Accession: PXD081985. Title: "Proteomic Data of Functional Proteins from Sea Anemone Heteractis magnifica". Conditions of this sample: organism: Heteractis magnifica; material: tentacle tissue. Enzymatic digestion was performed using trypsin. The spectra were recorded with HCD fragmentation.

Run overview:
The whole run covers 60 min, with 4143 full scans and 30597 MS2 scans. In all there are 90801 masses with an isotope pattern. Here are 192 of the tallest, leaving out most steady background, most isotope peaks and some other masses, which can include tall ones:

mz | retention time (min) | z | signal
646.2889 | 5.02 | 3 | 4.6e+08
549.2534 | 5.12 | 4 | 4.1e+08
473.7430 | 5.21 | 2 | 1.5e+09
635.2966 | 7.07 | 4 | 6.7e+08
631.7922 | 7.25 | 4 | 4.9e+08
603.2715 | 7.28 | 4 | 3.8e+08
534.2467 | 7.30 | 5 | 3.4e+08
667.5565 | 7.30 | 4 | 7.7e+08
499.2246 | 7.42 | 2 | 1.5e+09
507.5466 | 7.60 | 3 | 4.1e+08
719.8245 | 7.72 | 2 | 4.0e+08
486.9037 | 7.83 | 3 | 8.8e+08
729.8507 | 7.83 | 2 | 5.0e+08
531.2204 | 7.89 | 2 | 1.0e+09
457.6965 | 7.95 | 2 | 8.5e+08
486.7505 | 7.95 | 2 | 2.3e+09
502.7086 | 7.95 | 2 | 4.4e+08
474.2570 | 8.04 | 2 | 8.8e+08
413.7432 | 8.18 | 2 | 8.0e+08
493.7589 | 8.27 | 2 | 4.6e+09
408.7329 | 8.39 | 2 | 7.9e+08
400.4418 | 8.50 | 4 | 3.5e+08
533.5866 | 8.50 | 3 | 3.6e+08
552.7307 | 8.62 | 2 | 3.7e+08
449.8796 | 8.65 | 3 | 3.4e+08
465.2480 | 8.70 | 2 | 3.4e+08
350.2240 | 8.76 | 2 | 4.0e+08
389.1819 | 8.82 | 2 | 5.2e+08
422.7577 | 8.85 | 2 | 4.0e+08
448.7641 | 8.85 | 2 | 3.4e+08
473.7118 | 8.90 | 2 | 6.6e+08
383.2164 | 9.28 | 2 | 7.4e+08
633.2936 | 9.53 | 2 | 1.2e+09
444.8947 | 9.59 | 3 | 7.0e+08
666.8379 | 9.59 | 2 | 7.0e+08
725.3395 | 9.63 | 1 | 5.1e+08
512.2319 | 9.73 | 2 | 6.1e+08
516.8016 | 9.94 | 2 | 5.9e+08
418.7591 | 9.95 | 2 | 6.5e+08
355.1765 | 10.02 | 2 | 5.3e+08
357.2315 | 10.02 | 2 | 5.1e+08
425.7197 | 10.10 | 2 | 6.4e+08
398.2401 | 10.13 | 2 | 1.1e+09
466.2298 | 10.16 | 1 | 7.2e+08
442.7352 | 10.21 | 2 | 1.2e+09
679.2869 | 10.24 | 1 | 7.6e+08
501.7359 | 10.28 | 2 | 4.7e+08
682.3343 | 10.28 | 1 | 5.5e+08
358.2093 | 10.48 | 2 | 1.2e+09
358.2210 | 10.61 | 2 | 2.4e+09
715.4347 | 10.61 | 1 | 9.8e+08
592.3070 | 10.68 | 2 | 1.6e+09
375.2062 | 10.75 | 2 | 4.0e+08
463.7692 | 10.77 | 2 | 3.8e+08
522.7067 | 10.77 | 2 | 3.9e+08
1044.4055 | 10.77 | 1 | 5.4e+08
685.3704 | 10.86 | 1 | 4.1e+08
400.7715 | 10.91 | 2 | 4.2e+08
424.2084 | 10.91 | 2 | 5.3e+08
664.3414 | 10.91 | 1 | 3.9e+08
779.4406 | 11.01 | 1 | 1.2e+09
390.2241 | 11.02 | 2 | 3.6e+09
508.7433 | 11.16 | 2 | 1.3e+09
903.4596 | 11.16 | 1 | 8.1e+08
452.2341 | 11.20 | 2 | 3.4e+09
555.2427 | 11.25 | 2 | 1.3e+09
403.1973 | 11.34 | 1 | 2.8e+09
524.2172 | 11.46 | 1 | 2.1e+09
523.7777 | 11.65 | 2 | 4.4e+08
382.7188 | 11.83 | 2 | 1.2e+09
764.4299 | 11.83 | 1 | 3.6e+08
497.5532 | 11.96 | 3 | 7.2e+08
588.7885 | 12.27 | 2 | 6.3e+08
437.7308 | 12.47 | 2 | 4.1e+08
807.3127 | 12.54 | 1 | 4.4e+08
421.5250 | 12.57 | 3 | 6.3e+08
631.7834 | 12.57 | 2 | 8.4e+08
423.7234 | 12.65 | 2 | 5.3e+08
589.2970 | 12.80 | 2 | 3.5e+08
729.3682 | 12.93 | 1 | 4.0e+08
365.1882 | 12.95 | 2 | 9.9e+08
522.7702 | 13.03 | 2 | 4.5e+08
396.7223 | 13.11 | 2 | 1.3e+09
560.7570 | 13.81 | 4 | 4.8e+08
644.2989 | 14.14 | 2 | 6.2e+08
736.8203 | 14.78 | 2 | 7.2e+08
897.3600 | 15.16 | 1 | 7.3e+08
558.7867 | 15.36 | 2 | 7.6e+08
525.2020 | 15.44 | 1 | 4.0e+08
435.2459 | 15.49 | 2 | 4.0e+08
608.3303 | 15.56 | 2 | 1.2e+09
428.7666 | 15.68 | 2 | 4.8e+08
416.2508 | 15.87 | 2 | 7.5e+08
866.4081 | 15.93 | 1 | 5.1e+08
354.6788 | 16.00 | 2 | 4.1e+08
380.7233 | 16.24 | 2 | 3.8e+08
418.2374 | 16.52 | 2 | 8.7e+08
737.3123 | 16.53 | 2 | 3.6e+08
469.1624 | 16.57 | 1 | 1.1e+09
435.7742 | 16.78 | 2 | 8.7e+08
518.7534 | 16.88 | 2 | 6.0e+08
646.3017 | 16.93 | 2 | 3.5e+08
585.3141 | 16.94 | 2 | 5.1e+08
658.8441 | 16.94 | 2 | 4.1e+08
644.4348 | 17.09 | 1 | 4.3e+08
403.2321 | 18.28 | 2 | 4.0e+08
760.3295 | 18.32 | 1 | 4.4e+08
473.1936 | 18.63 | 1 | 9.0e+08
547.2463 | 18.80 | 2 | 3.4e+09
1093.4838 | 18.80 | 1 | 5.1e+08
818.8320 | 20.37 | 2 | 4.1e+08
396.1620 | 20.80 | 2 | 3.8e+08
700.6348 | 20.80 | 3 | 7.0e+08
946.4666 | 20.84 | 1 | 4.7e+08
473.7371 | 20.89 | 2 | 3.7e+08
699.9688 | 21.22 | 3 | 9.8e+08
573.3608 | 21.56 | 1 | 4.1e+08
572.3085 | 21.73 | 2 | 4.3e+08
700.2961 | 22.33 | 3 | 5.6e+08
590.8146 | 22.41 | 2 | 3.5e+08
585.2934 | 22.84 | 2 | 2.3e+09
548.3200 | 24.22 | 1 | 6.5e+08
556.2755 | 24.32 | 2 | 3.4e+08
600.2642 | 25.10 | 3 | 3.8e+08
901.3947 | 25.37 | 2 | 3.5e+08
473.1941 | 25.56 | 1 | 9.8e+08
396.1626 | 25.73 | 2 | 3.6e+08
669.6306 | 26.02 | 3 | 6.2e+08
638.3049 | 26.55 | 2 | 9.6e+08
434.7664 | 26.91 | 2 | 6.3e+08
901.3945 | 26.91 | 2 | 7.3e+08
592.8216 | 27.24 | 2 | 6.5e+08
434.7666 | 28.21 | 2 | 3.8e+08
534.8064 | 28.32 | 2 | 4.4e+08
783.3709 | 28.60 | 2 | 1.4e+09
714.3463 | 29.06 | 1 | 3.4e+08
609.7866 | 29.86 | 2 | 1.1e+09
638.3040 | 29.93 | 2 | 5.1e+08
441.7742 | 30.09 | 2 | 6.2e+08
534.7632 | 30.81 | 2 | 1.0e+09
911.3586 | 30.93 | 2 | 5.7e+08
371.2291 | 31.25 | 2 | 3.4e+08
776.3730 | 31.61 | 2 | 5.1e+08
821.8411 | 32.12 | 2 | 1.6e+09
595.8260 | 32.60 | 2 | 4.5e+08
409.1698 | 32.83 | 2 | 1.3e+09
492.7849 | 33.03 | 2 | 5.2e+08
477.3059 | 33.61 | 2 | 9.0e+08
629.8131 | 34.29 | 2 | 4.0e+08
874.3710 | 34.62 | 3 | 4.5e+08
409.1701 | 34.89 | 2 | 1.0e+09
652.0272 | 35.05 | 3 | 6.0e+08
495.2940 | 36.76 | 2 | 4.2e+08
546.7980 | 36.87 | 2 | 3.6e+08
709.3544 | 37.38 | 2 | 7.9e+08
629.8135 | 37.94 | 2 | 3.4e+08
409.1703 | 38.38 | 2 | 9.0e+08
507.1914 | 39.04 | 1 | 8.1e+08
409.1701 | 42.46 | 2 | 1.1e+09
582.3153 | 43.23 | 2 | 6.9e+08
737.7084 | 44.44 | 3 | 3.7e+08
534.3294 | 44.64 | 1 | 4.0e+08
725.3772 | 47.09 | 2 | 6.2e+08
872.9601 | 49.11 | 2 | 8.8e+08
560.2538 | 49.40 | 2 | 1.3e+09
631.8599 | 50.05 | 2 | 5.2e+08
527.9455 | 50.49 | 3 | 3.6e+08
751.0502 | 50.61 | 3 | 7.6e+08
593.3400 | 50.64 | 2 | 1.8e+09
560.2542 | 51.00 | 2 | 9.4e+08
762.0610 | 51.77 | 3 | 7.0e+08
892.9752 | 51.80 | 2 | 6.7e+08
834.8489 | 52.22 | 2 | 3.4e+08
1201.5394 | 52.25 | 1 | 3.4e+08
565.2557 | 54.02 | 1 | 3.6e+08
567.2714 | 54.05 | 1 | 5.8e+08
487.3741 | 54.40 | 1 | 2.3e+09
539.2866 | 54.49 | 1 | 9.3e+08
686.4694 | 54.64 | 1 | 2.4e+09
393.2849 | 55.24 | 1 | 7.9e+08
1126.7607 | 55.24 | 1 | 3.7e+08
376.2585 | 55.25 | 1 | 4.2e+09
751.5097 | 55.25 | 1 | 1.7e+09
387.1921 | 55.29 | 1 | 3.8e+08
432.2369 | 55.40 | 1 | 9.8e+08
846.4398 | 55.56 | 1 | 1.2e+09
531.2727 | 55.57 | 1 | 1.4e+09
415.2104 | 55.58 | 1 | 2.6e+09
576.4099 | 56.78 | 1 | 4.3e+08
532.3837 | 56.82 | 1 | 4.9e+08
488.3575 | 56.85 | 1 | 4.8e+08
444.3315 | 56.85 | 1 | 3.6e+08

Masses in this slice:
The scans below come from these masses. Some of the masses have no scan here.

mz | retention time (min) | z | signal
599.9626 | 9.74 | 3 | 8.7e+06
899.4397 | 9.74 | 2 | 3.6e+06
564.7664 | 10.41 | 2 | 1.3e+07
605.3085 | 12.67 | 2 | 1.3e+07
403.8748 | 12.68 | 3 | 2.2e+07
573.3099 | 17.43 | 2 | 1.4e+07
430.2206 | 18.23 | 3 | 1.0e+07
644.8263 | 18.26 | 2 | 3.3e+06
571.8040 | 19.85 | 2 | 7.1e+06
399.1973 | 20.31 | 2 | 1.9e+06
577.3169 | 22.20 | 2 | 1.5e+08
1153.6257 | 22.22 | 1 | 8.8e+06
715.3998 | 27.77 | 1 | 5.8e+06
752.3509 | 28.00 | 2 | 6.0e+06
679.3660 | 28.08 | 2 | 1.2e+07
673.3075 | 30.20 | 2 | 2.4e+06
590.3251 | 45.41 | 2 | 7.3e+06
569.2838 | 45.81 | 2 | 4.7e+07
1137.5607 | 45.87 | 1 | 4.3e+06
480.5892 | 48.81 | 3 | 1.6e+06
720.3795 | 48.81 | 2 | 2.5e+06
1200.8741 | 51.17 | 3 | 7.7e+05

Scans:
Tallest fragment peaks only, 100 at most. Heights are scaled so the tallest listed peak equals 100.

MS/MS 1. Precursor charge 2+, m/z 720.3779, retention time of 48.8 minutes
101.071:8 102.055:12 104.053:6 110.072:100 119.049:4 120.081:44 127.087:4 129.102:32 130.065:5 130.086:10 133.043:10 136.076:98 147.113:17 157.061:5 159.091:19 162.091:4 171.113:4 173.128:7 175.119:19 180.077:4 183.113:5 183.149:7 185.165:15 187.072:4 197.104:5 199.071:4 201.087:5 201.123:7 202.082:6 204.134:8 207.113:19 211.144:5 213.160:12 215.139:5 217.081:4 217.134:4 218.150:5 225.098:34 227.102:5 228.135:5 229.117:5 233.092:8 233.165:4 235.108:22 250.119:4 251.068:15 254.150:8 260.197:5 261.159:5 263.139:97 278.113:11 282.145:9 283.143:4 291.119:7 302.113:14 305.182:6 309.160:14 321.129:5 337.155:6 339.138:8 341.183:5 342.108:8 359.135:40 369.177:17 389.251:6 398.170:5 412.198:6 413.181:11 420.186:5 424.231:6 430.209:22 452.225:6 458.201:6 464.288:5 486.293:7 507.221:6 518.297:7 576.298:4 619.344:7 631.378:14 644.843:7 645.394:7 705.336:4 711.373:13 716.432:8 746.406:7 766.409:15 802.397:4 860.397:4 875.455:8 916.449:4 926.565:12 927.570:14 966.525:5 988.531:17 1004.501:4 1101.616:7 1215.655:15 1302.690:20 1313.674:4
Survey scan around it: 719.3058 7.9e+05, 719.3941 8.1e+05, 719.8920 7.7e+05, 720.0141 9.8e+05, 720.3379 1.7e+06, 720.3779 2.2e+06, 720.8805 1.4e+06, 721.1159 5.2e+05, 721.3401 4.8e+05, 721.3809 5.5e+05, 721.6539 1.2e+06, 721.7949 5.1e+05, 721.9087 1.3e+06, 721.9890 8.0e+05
Annotation:
- Imm-E, 102.06
- Imm-H, 110.07
- y1+, 175.12
- a2+, 197.10
- b2+, 225.10
- b3-H2O+, 321.13
- b3+, 339.14
- y3+, 389.25
- a4+, 424.23
- b4+, 452.23
- y4+, 518.30
- y5+, 631.38
- p-H2O++, 711.37
- y6+, 746.41
- y7+, 875.46
- y8+, 988.53
- y9+, 1101.62
- y10+, 1215.66
- y11+, 1302.69
Best match: HSNILEDLETLR
Confidence: 99%

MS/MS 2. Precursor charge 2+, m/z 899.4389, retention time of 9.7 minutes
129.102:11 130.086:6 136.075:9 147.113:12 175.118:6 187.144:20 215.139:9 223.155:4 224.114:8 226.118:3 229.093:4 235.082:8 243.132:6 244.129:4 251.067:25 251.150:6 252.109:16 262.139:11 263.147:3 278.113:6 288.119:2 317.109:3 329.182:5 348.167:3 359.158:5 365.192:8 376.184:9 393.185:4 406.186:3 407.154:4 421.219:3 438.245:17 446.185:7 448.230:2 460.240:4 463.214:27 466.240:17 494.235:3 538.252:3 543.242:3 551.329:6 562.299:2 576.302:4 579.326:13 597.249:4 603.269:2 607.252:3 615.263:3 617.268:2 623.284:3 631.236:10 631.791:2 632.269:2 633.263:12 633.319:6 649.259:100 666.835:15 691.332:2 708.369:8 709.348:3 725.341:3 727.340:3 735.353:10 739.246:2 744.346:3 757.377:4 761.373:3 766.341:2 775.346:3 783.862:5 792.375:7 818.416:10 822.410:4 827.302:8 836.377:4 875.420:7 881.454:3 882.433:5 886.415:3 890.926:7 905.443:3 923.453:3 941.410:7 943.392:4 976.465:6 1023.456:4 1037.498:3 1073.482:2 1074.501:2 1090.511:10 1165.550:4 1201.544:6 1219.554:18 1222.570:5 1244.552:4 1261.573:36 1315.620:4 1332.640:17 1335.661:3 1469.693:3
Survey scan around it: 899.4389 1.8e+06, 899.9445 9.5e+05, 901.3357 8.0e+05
Annotation:
- y1-H2O+, 129.10
- y1-NH3+, 130.09
- y1+, 147.11
- a2+, 187.14
- b2+, 215.14
- int(HL-CO), 223.16
- int(NH-CO), 224.11
- int(LE), 243.13
- y2-H2O+, 244.13
- int(HL), 251.15
- int(NH), 252.11
- y2+, 262.14
- int(SND), 317.11
- b3+, 329.18
- y3-NH3+, 359.16
- int(INH), 365.19
- y3+, 376.18
- a4+, 438.25
- y4-NH3+, 446.19
- b4-H2O+, 448.23
- y4+, 463.21
- b4+, 466.24
- int(NHLE), 494.24
- a5+, 551.33
- b5-NH3+, 562.30
- y5+, 576.30
- b5+, 579.33
- y6+, 633.32
- b6-NH3+, 691.33
- b6+, 708.37
- y13++, 735.35
- y7-NH3+, 744.35
- y7+, 761.37
- y14-NH3++, 783.86
- y14++, 792.38
- b7+, 822.41
- y8+, 875.42
- p-NH3++, 890.93
- b8-H2O+, 905.44
- b8+, 923.45
- y9+, 976.47
- b9+, 1037.50
- y10-NH3+, 1073.48
- y10+, 1090.51
- b10+, 1165.55
- y11-H2O+, 1201.54
- y11+, 1219.55
- b11+, 1222.57
- y12-NH3+, 1315.62
- y12+, 1332.64
- b12+, 1335.66
- y13+, 1469.69
Best match: TINHLENTNQGLSNDK
Confidence: 99%

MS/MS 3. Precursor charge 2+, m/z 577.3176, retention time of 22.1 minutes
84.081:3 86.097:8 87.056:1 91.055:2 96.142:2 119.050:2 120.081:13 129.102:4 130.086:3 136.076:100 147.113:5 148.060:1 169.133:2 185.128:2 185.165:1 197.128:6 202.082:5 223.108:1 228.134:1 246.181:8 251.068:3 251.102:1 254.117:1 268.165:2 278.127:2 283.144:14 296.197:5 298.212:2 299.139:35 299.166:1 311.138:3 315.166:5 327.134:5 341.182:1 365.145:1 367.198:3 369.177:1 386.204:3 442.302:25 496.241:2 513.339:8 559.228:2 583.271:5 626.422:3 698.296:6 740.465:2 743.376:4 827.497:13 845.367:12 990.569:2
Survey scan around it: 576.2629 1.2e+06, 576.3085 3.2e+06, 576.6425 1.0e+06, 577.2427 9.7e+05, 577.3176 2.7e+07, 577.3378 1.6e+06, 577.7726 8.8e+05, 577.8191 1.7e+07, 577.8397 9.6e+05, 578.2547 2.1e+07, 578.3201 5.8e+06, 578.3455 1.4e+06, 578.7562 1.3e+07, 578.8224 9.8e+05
Annotation:
- Imm-K-NH3, 84.08
- Imm-L/I, 86.10
- Imm-N, 87.06
- y1-H2O+, 129.10
- y1-NH3+, 130.09
- Imm-Y, 136.08
- y1+, 147.11
- int(PV-CO), 169.13
- int(LA), 185.13
- int(PV), 197.13
- int(SN), 202.08
- int(YS-CO), 223.11
- int(NL), 228.13
- y2+, 246.18
- int(YS), 251.10
- int(APV), 268.17
- int(PVV), 296.20
- a2+, 299.14
- int(SNL), 315.17
- b2+, 327.13
- int(YSN), 365.15
- int(SNLA), 386.20
- y4+, 442.30
- y5+, 513.34
- y6+, 626.42
- y7+, 740.47
- y8+, 827.50
- y9+, 990.57
Best match: YYSNLAPVVK
Confidence: 99%

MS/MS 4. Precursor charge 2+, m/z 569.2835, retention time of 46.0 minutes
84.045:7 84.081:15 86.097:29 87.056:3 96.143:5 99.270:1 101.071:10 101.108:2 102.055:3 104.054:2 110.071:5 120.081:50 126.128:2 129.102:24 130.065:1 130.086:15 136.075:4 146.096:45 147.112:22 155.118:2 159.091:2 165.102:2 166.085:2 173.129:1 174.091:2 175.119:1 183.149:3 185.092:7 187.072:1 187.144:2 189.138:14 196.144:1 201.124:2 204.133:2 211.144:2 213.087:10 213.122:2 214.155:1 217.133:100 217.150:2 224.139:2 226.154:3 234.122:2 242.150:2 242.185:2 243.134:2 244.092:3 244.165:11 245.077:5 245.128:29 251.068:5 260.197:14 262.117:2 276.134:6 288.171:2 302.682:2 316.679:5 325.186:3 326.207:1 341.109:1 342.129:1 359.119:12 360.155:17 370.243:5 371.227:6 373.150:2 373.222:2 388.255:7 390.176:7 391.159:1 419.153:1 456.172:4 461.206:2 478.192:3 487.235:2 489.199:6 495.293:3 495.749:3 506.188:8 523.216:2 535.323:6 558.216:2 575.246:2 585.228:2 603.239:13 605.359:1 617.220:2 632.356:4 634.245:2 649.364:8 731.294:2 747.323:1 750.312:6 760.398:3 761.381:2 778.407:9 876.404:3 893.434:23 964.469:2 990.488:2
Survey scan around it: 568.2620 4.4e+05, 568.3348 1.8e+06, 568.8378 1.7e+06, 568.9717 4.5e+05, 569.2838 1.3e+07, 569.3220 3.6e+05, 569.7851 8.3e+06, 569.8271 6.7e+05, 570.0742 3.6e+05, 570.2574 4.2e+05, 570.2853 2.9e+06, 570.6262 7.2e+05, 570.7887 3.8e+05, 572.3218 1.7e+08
Annotation:
- Imm-E-H2O, 84.05
- Imm-K-NH3, 84.08
- Imm-L/I, 86.10
- Imm-N, 87.06
- Imm-Q, 101.07
- Imm-K, 101.11
- Imm-E, 102.06
- Imm-F, 120.08
- y1-H2O+, 129.10
- y1-NH3+, 130.09
- a1+, 146.10
- y1+, 147.11
- b1+, 174.09
- int(AD), 187.07
- int(QL-CO), 214.16
- a2+, 217.13
- int(NF-CO), 234.12
- int(QL), 242.15
- y2-H2O+, 242.19
- int(EN), 244.09
- int(DE), 245.08
- b2+, 245.13
- y2+, 260.20
- int(NF), 262.12
- int(FQ), 276.13
- y5++, 325.19
- int(DEN-H2O), 341.11
- int(DEN), 359.12
- b3+, 360.16
- y3-H2O+, 370.24
- y3-NH3+, 371.23
- int(ENF-H2O), 373.15
- y3+, 388.26
- int(NFQ), 390.18
- int(ENF), 391.16
- a4+, 461.21
- b4+, 489.20
- int(DENF), 506.19
- y4+, 535.32
- a5+, 575.25
- b5-H2O+, 585.23
- b5+, 603.24
- y5+, 649.36
- b6+, 750.31
- y6-H2O+, 760.40
- y6-NH3+, 761.38
- y6+, 778.41
- y7-NH3+, 876.40
- y7+, 893.43
- y8+, 964.47
Best match: (+26.02)-FADENFQLK
Confidence: 90%

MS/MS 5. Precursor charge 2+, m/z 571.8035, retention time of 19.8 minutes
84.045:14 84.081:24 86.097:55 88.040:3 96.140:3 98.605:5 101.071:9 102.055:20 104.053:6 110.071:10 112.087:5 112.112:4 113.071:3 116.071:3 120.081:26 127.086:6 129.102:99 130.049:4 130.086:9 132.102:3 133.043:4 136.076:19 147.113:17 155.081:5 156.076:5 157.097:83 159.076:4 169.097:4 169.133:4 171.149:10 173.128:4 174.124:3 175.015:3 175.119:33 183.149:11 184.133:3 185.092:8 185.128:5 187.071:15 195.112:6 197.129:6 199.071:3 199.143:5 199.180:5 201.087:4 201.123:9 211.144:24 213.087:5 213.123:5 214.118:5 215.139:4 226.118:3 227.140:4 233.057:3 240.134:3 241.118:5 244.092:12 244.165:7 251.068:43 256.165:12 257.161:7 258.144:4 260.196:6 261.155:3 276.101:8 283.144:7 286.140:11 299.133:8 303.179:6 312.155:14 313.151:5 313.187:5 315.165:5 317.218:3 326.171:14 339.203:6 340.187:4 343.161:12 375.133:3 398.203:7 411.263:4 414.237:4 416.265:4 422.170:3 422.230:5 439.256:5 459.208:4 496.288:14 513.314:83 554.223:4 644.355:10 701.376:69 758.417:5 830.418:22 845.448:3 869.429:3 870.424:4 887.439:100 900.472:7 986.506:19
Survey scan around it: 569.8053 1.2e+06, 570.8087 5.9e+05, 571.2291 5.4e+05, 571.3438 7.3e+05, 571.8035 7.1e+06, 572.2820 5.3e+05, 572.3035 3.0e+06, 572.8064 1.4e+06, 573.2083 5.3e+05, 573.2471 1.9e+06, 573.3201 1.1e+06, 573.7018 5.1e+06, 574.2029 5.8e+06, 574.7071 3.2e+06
Annotation:
- Imm-E-H2O, 84.05
- Imm-L/I, 86.10
- Imm-Q, 101.07
- Imm-E, 102.06
- Imm-M, 104.05
- Imm-R-NH3, 112.09
- a2+, 129.10
- b2+, 157.10
- int(GE-CO), 159.08
- int(VV-CO), 171.15
- y1+, 175.12
- int(PL-CO), 183.15
- int(GE), 187.07
- int(VV), 199.14
- int(PL), 211.14
- int(GEG), 244.09
- b3+, 256.17
- int(VGE), 286.14
- y2+, 303.18
- b4+, 313.19
- int(PLQ), 339.20
- int(VGEG), 343.16
- int(GEGM), 375.13
- y3+, 416.27
- y4-NH3+, 496.29
- y4+, 513.31
- y5+, 644.36
- y6+, 701.38
- y7+, 830.42
- y8-H2O+, 869.43
- y8+, 887.44
- y9+, 986.51
Best match: GVVGEGMPLQR
Confidence: 99%

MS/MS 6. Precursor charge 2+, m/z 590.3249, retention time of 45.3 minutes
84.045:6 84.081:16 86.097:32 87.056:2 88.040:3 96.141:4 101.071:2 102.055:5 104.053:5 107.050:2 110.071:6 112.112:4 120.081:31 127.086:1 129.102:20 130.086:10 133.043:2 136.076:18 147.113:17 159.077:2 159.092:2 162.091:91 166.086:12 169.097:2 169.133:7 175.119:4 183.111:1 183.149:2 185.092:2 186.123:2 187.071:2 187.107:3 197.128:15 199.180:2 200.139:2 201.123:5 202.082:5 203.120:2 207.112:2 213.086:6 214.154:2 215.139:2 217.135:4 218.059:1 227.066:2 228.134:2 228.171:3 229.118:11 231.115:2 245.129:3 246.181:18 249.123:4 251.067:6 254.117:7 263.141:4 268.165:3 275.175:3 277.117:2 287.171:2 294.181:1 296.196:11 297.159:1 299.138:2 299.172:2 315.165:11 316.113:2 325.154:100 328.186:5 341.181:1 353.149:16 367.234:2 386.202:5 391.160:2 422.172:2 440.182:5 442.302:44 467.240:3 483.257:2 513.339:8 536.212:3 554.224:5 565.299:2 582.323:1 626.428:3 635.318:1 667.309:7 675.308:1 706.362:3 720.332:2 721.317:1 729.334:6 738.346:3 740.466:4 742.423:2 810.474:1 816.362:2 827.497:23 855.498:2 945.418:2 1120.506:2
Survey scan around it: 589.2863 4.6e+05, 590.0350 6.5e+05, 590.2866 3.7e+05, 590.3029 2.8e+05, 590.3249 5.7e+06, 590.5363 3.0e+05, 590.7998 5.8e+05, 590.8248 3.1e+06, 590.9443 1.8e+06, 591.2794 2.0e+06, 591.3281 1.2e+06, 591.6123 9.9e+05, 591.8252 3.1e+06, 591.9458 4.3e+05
Compared with scan 3, this peptide measures about 26.01 Da heavier. Recurring here: scan 3's y1+, y2+, y4+, y5+, y6+, y7+ and y8+. Moved by the same mass: that scan's b2+ to 353.15.
Annotation:
- Imm-K-NH3, 84.08
- Imm-L/I, 86.10
- Imm-N, 87.06
- y1-H2O+, 129.10
- y1-NH3+, 130.09
- Imm-Y, 136.08
- y1+, 147.11
- a1+, 162.09
- int(AP), 169.10
- int(PV-CO), 169.13
- int(PV), 197.13
- int(NL-CO), 200.14
- int(SN), 202.08
- int(NL), 228.13
- y2-H2O+, 228.17
- y2+, 246.18
- int(APV), 268.17
- int(PVV), 296.20
- int(NLA), 299.17
- int(SNL), 315.17
- a2+, 325.15
- b2+, 353.15
- int(APVV), 367.23
- int(SNLA), 386.20
- b3-H2O+, 422.17
- b3+, 440.18
- y4+, 442.30
- y5+, 513.34
- b4-H2O+, 536.21
- b4+, 554.22
- y6+, 626.43
- b5+, 667.31
- b6-H2O+, 720.33
- b6-NH3+, 721.32
- b6+, 738.35
- y7+, 740.47
- y8-NH3+, 810.47
- y8+, 827.50
Best match: (+26.02)-YYSNLAPVVK
Confidence: 85%

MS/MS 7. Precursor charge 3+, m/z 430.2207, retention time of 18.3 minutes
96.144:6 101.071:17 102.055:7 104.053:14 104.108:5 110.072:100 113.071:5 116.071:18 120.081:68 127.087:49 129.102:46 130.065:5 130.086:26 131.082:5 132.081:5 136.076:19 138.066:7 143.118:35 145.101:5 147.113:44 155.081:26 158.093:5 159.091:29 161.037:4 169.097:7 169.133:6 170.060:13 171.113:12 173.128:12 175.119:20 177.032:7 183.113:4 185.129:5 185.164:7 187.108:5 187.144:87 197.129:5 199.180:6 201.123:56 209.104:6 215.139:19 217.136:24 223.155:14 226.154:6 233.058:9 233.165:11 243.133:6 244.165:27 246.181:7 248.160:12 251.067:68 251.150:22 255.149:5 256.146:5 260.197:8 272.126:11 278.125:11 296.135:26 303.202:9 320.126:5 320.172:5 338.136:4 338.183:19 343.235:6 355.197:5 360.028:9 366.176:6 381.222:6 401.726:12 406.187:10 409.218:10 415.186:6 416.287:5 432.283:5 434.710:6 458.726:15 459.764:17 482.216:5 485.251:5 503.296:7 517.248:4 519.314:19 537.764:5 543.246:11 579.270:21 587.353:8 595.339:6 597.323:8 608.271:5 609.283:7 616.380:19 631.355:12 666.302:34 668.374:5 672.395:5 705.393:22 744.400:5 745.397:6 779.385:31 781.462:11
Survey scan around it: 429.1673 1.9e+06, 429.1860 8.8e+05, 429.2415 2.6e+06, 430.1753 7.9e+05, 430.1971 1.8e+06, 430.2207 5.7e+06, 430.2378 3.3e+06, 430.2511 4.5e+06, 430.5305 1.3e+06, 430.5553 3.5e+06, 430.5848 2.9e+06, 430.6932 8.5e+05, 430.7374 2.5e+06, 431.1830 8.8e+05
Annotation:
- Imm-H, 110.07
- Imm-F, 120.08
- y1-NH3+, 158.09
- y1+, 175.12
- a2+, 187.14
- b2-H2O+, 197.13
- b2+, 215.14
- int(SAH-H2O), 278.13
- int(SAH), 296.14
- int(HLS-H2O), 320.17
- int(HLS), 338.18
- b4-H2O+, 355.20
- int(LSAH), 409.22
- y7++, 458.73
- y3+, 482.22
- y9++, 537.76
- y4+, 579.27
- y5+, 666.30
- y6+, 779.39
Best match: TLSAHLSPC(+57.02)FR
Confidence: 99%

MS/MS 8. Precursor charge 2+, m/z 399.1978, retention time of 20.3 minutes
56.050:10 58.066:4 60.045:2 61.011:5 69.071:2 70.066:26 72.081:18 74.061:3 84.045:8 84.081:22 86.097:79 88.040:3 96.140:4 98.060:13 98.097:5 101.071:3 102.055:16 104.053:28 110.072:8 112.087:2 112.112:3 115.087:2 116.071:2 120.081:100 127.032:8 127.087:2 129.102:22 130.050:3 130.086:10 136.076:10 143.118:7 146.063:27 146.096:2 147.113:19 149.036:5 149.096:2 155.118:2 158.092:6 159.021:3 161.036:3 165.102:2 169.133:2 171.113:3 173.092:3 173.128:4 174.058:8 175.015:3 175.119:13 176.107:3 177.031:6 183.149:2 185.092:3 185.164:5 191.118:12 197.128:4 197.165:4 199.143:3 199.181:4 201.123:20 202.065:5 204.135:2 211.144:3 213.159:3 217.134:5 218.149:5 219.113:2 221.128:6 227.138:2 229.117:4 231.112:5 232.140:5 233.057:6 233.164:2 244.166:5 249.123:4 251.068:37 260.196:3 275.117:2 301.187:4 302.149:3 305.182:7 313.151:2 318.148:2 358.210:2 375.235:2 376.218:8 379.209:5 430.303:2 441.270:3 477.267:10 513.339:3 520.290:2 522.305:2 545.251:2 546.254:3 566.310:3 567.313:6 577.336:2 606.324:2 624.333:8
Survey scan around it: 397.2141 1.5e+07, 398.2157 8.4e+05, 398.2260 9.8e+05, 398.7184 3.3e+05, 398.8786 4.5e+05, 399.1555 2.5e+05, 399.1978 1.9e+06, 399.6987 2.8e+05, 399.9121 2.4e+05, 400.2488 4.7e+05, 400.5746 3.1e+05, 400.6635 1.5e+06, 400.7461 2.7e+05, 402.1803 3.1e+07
Annotation:
- Imm-S, 60.05
- Imm-T, 74.06
- Imm-K-NH3, 84.08
- Imm-M, 104.05
- Imm-F, 120.08
- y1-H2O+, 129.10
- y1-NH3+, 130.09
- a1+, 146.06
- y1+, 147.11
- b1+, 174.06
- y2-NH3+, 201.12
- y2+, 218.15
- y3+, 305.18
- y4-H2O+, 358.21
- y4+, 376.22
- y5+, 477.27
- y6-H2O+, 606.32
- y6+, 624.33
Best match: (+42.01)-MFTASAK
Confidence: 99%

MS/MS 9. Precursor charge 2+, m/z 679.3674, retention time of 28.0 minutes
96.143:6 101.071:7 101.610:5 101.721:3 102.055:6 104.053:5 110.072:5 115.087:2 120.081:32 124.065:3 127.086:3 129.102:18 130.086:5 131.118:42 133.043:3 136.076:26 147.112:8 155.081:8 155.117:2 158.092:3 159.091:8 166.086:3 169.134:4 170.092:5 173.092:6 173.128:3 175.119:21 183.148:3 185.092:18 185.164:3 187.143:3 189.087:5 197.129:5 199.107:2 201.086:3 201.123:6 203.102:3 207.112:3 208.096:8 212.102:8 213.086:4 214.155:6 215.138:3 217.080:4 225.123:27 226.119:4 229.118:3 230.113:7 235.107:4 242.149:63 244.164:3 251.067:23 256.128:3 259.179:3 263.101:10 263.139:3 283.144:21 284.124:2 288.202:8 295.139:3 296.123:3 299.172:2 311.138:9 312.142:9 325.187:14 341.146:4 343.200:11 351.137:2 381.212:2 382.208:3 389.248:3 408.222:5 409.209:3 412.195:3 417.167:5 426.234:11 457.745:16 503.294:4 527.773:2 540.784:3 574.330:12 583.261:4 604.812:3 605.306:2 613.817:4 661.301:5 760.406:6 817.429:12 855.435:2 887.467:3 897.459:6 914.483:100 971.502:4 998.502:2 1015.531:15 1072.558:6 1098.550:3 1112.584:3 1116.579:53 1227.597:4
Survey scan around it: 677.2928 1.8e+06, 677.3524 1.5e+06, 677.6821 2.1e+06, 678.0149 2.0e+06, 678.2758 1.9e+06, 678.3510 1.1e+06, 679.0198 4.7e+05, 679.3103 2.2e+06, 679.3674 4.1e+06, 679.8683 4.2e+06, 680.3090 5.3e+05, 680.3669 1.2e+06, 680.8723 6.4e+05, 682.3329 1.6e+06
Annotation:
- Imm-Q, 101.07
- int(PG-CO), 127.09
- int(PG), 155.08
- y1-NH3+, 158.09
- Imm-W, 159.09
- y1+, 175.12
- int(TT-H2O), 185.09
- int(TL-CO), 187.14
- int(TL-H2O), 197.13
- int(TP), 199.11
- int(TT), 203.10
- int(QT-H2O), 212.10
- a2+, 214.16
- int(TL), 215.14
- b2-NH3+, 225.12
- int(QT), 230.11
- b2+, 242.15
- int(TPG), 256.13
- y2+, 288.20
- b3-H2O+, 325.19
- b3+, 343.20
- y3+, 389.25
- int(PGWA), 412.20
- b4-H2O+, 426.23
- y8++, 457.75
- y4+, 503.29
- y5+, 574.33
- y11-H2O++, 613.82
- y6+, 760.41
- y7+, 817.43
- b8+, 855.44
- y8-NH3+, 897.46
- y8+, 914.48
- y9-NH3+, 998.50
- y9+, 1015.53
- y10+, 1116.58
Best match: IQTTPGWANTLR
Confidence: 99%

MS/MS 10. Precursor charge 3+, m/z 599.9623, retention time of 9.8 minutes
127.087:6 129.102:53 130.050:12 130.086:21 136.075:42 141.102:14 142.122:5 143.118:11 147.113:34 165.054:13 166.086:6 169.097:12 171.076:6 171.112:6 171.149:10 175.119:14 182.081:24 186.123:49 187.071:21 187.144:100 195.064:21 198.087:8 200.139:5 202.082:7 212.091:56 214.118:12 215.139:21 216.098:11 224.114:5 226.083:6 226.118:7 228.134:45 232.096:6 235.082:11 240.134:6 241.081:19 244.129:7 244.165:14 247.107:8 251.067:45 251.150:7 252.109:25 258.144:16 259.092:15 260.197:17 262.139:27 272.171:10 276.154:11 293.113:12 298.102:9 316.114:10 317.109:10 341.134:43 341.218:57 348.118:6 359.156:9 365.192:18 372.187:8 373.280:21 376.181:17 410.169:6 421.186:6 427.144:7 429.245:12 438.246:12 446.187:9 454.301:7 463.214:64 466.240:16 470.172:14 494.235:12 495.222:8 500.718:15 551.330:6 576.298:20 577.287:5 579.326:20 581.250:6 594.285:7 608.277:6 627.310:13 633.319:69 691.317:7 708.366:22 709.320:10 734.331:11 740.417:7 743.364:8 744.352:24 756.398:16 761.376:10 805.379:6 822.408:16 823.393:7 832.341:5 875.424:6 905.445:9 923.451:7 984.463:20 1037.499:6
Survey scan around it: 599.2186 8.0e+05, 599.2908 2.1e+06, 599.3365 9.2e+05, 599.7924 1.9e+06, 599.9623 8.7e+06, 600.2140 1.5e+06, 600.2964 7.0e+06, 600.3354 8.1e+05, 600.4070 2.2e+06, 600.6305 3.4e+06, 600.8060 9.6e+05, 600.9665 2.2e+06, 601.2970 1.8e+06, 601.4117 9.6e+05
The same neutral mass as scan 2, at another charge and at about the same time. The peaks in common include scan 2's y1+, y2+, y3+, y4+, y5+, y6+, y7+ and y8+.
Annotation:
- y1-H2O+, 129.10
- y1-NH3+, 130.09
- y1+, 147.11
- a2+, 187.14
- b2+, 215.14
- int(GLS-H2O), 240.13
- y2-H2O+, 244.13
- int(GLS), 258.14
- y2+, 262.14
- int(SND), 317.11
- y3-NH3+, 359.16
- int(INH), 365.19
- y7-H2O++, 372.19
- y3+, 376.18
- a4+, 438.25
- y4-NH3+, 446.19
- y4+, 463.21
- b4+, 466.24
- int(NHLE), 494.24
- a5+, 551.33
- y5+, 576.30
- b5+, 579.33
- p-NH3+++, 594.29
- y6+, 633.32
- b6+, 708.37
- y7-H2O+, 743.36
- y7-NH3+, 744.35
- y7+, 761.38
- b7-NH3+, 805.38
- b7+, 822.41
- y8+, 875.42
- b8-H2O+, 905.45
- b8+, 923.45
- b9+, 1037.50
Best match: TINHLENTNQGLSNDK
Confidence: 99%

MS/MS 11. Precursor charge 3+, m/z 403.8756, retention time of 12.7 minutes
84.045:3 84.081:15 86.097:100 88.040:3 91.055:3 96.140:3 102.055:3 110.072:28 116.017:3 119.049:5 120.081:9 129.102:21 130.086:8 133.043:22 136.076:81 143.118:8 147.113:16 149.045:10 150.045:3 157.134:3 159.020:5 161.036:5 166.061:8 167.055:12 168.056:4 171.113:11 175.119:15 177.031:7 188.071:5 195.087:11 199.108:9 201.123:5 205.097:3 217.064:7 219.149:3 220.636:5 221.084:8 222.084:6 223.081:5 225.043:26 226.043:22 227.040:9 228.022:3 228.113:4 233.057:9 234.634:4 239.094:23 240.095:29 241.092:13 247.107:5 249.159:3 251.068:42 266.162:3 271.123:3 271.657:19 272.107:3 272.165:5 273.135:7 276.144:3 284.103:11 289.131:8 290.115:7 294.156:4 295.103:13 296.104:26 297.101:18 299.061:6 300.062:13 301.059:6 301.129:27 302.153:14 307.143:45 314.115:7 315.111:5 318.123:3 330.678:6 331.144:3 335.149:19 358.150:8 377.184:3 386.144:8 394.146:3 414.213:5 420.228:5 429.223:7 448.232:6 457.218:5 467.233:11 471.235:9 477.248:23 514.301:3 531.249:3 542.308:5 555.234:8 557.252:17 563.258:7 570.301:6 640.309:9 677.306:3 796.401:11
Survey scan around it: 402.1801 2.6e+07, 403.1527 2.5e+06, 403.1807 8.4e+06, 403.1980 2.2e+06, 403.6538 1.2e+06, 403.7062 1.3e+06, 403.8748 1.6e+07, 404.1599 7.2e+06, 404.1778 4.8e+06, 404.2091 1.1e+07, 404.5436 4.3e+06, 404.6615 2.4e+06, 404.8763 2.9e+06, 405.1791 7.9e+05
Annotation:
- Imm-K-NH3, 84.08
- Imm-L/I, 86.10
- Imm-H, 110.07
- y1-H2O+, 129.10
- y1-NH3+, 130.09
- Imm-C(cam), 133.04
- Imm-Y, 136.08
- y1+, 147.11
- a2+, 249.16
- y2-H2O+, 289.13
- y2-NH3+, 290.12
- int(HGV), 294.16
- y2+, 307.14
- int(GIC(+57.02)), 331.14
- int(YHG), 358.15
- int(GVYG), 377.18
- b3+, 414.21
- y3+, 420.23
- int(YHGV), 457.22
- y8++, 467.23
- b4+, 471.24
- y4+, 477.25
- a5+, 542.31
- b5+, 570.30
- y5+, 640.31
- y7+, 796.40
Best match: IYHGVYGIC(+57.02)K
Confidence: 99%

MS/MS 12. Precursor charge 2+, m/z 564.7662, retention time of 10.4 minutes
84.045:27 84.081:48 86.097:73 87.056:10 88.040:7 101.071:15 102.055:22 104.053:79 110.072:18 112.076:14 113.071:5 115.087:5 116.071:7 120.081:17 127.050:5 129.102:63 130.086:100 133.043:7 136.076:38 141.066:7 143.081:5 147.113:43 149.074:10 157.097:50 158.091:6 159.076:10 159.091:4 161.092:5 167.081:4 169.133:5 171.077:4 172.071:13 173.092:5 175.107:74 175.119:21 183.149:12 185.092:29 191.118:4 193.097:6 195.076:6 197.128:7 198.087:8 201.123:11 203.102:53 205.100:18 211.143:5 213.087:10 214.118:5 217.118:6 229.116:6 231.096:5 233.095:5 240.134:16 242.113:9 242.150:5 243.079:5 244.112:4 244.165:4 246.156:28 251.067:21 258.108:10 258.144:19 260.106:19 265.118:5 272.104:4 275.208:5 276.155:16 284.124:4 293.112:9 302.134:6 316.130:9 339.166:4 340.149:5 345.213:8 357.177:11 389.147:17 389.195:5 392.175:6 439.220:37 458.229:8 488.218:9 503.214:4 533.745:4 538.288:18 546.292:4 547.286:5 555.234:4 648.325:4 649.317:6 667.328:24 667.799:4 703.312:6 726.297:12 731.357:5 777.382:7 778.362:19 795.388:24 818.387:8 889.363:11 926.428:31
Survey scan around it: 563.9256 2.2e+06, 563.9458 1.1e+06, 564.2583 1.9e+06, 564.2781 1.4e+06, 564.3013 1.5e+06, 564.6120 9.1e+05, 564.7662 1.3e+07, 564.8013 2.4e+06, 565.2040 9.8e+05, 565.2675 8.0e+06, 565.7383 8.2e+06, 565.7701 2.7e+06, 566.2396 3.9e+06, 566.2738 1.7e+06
Annotation: -
Best match: not identified

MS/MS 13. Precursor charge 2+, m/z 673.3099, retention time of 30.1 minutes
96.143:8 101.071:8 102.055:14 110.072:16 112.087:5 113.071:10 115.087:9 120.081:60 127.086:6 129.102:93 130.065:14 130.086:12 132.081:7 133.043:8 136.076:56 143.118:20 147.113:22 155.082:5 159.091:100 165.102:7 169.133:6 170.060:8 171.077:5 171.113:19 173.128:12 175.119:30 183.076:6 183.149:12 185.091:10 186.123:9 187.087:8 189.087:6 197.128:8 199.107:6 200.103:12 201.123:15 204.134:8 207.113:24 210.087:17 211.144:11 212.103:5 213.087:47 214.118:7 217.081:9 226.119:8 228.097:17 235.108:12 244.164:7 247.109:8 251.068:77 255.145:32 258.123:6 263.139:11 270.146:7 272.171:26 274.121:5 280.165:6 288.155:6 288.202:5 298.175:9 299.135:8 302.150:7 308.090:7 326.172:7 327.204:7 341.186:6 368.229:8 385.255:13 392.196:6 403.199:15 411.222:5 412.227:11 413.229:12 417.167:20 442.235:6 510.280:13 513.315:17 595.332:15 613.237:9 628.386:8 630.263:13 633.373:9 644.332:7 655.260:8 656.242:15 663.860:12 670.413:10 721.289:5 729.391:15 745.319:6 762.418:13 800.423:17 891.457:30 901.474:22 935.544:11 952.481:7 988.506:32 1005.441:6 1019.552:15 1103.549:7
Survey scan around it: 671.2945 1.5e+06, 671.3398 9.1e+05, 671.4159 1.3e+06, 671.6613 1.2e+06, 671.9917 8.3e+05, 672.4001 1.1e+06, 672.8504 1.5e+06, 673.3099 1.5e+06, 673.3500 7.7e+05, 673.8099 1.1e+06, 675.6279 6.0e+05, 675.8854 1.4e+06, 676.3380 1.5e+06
Annotation: -
Best match: none found

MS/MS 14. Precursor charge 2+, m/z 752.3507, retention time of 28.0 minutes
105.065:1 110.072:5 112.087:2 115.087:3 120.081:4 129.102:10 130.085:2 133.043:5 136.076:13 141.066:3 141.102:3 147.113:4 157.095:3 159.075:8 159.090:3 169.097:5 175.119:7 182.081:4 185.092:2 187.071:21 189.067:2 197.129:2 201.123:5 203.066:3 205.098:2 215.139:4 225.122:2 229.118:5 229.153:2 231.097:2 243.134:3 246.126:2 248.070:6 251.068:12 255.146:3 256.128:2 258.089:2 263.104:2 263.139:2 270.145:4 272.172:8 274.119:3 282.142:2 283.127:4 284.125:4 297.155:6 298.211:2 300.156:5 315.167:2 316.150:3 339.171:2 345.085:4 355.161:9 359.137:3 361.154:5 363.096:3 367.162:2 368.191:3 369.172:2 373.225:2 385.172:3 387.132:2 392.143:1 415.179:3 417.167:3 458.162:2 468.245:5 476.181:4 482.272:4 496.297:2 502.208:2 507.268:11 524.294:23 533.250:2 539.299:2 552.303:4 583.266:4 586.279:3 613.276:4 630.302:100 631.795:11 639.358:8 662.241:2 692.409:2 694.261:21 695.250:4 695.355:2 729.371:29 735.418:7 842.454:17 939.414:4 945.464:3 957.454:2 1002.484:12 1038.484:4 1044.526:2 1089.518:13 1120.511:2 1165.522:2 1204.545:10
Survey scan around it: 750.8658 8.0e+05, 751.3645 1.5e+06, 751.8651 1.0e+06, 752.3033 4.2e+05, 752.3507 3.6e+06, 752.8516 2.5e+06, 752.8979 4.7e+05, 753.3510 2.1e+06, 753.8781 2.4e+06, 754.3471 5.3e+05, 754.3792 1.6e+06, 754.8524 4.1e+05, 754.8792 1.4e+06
Annotation:
- Imm-R-NH3, 112.09
- Imm-C(cam), 133.04
- a2+, 159.08
- y1+, 175.12
- b2+, 187.07
- int(VP), 197.13
- int(LD-CO), 201.12
- int(DS), 203.07
- int(EL-CO), 215.14
- int(EL-H2O), 225.12
- int(LD), 229.12
- int(EL), 243.13
- int(C(+57.02)I-CO), 246.13
- int(SC(+57.02)), 248.07
- y2-NH3+, 255.15
- int(PC(+57.02)), 258.09
- y2+, 272.17
- int(C(+57.02)I), 274.12
- b3-H2O+, 282.14
- b3+, 300.16
- int(LDS), 316.15
- int(DSC(+57.02)-H2O), 345.09
- int(PC(+57.02)T), 359.14
- int(SC(+57.02)I), 361.15
- int(DSC(+57.02)), 363.10
- b4+, 415.18
- int(LDSC(+57.02)), 476.18
- y4+, 533.25
- y5-NH3+, 613.28
- y5+, 630.30
- b6+, 662.24
- y6+, 729.37
- y7+, 842.45
- y8+, 1002.48
- y9+, 1089.52
- y10+, 1204.55
Best match: GELDSC(+57.02)IVPC(+57.02)TPR
Confidence: 99%

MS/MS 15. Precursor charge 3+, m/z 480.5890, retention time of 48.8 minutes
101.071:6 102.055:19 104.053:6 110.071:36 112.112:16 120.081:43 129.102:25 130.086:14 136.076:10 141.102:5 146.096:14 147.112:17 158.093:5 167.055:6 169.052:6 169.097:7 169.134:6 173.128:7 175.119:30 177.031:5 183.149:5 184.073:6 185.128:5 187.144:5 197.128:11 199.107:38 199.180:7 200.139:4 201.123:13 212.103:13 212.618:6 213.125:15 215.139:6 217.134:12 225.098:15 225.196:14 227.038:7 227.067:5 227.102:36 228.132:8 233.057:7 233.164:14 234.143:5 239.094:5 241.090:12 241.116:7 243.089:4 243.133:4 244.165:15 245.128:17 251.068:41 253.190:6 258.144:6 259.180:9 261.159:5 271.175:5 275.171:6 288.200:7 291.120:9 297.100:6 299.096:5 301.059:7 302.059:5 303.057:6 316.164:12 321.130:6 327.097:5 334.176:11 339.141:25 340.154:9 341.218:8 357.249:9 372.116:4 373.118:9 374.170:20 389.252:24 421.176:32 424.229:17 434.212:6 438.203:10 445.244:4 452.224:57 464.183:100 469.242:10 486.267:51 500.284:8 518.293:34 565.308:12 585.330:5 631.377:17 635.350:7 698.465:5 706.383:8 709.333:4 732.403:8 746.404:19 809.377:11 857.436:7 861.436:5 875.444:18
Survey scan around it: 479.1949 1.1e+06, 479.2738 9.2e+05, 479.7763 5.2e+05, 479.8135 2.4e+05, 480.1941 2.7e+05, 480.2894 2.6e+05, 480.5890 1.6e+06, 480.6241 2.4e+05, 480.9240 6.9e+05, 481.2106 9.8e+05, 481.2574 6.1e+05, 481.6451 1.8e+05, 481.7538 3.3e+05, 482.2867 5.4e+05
Same neutral mass as scan 1, in a different charge state and at about the same time. The peaks in common include that scan's b3+, b4+, y1+, y3+, y4+, y5+, y6+ and y7+.
Annotation:
- Imm-E, 102.06
- Imm-H, 110.07
- y1-NH3+, 158.09
- y1+, 175.12
- b2+, 225.10
- y2-NH3+, 271.18
- y2+, 288.20
- b3-H2O+, 321.13
- b3+, 339.14
- int(NIL), 341.22
- y3+, 389.25
- a4+, 424.23
- b4-H2O+, 434.21
- b4+, 452.22
- y4-H2O+, 500.28
- y4+, 518.29
- b5+, 565.31
- y5+, 631.38
- y6+, 746.40
- b7+, 809.38
- y7-H2O+, 857.44
- y7+, 875.44
Best match: HSNILEDLETLR
Confidence: 99%

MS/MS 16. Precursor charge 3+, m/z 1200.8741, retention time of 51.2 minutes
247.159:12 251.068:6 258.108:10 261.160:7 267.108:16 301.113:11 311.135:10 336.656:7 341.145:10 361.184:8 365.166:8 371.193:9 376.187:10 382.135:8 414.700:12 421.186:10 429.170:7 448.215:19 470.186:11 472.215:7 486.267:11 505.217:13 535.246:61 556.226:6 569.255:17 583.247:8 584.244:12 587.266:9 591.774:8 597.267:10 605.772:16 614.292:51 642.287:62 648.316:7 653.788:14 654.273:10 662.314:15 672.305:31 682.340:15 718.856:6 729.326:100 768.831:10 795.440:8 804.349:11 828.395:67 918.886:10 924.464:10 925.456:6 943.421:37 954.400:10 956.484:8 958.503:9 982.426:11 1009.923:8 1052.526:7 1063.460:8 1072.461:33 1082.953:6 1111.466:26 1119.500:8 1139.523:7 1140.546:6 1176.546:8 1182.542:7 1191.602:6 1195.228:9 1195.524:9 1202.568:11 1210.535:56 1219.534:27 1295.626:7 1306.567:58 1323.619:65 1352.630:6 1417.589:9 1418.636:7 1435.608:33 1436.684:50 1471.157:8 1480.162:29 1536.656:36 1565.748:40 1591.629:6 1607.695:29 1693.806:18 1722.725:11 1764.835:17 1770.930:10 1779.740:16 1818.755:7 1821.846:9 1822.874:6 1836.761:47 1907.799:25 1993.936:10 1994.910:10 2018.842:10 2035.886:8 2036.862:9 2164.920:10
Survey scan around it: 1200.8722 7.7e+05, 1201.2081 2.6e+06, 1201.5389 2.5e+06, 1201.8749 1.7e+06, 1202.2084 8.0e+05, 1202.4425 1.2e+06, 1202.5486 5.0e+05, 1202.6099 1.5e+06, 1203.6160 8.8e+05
Annotation:
- int(EQ), 258.11
- b2+, 261.16
- int(EH), 267.11
- int(AGGD), 301.11
- y6++, 336.66
- int(PGGE), 341.15
- y3+, 361.18
- y7++, 365.17
- int(LEQ), 371.19
- b3+, 376.19
- int(DEH), 382.14
- y8++, 414.70
- int(EHPG), 421.19
- y4+, 448.22
- int(PGGEE), 470.19
- y9++, 472.22
- y5+, 535.25
- int(PGGEEV), 569.26
- b11++, 605.77
- a5+, 614.29
- b5+, 642.29
- y12++, 653.79
- b12++, 662.31
- y6+, 672.31
- b13++, 718.86
- y7+, 729.33
- y14++, 768.83
- y15++, 804.35
- y8+, 828.40
- y18++, 918.89
- y9+, 943.42
- y19++, 954.40
- b9+, 982.43
- y20-NH3++, 1009.92
- y10+, 1072.46
- y21++, 1082.95
- b10+, 1111.47
- b23-H2O++, 1182.54
- b11+, 1210.54
- y11+, 1219.53
- a12+, 1295.63
- y12+, 1306.57
- b12+, 1323.62
- y13-H2O+, 1417.59
- y13+, 1435.61
- y29-H2O++, 1471.16
- y29++, 1480.16
- y14+, 1536.66
- b14+, 1565.75
- y15+, 1607.70
- b15+, 1693.81
- y16+, 1722.73
- b16+, 1764.84
- y17+, 1779.74
- y18-H2O+, 1818.76
- y18+, 1836.76
- y19+, 1907.80
- y20-NH3+, 2018.84
Best match: FLDEHPGGEEVLLEQAGGDATESFEDVGHSSDAR
Confidence: 99%

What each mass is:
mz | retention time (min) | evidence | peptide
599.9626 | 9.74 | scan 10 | TINHLENTNQGLSNDK
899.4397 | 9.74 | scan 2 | TINHLENTNQGLSNDK
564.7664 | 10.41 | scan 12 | unknown
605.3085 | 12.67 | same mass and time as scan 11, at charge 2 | IYHGVYGIC(+57.02)K
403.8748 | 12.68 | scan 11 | IYHGVYGIC(+57.02)K
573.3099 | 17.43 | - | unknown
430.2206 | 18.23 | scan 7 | TLSAHLSPC(+57.02)FR
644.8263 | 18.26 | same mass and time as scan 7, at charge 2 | TLSAHLSPC(+57.02)FR
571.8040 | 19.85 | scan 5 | GVVGEGMPLQR
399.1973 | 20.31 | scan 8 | (+42.01)-MFTASAK
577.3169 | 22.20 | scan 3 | YYSNLAPVVK
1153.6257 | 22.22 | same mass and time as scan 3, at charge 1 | YYSNLAPVVK
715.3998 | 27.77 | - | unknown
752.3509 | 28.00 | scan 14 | GELDSC(+57.02)IVPC(+57.02)TPR
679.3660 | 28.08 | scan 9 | IQTTPGWANTLR
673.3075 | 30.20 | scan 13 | unknown
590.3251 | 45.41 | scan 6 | (+26.02)-YYSNLAPVVK
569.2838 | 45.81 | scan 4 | (+26.02)-FADENFQLK
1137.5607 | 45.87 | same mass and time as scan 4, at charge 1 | (+26.02)-FADENFQLK
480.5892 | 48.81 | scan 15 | HSNILEDLETLR
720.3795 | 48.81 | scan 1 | HSNILEDLETLR
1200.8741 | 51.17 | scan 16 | FLDEHPGGEEVLLEQAGGDATESFEDVGHSSDAR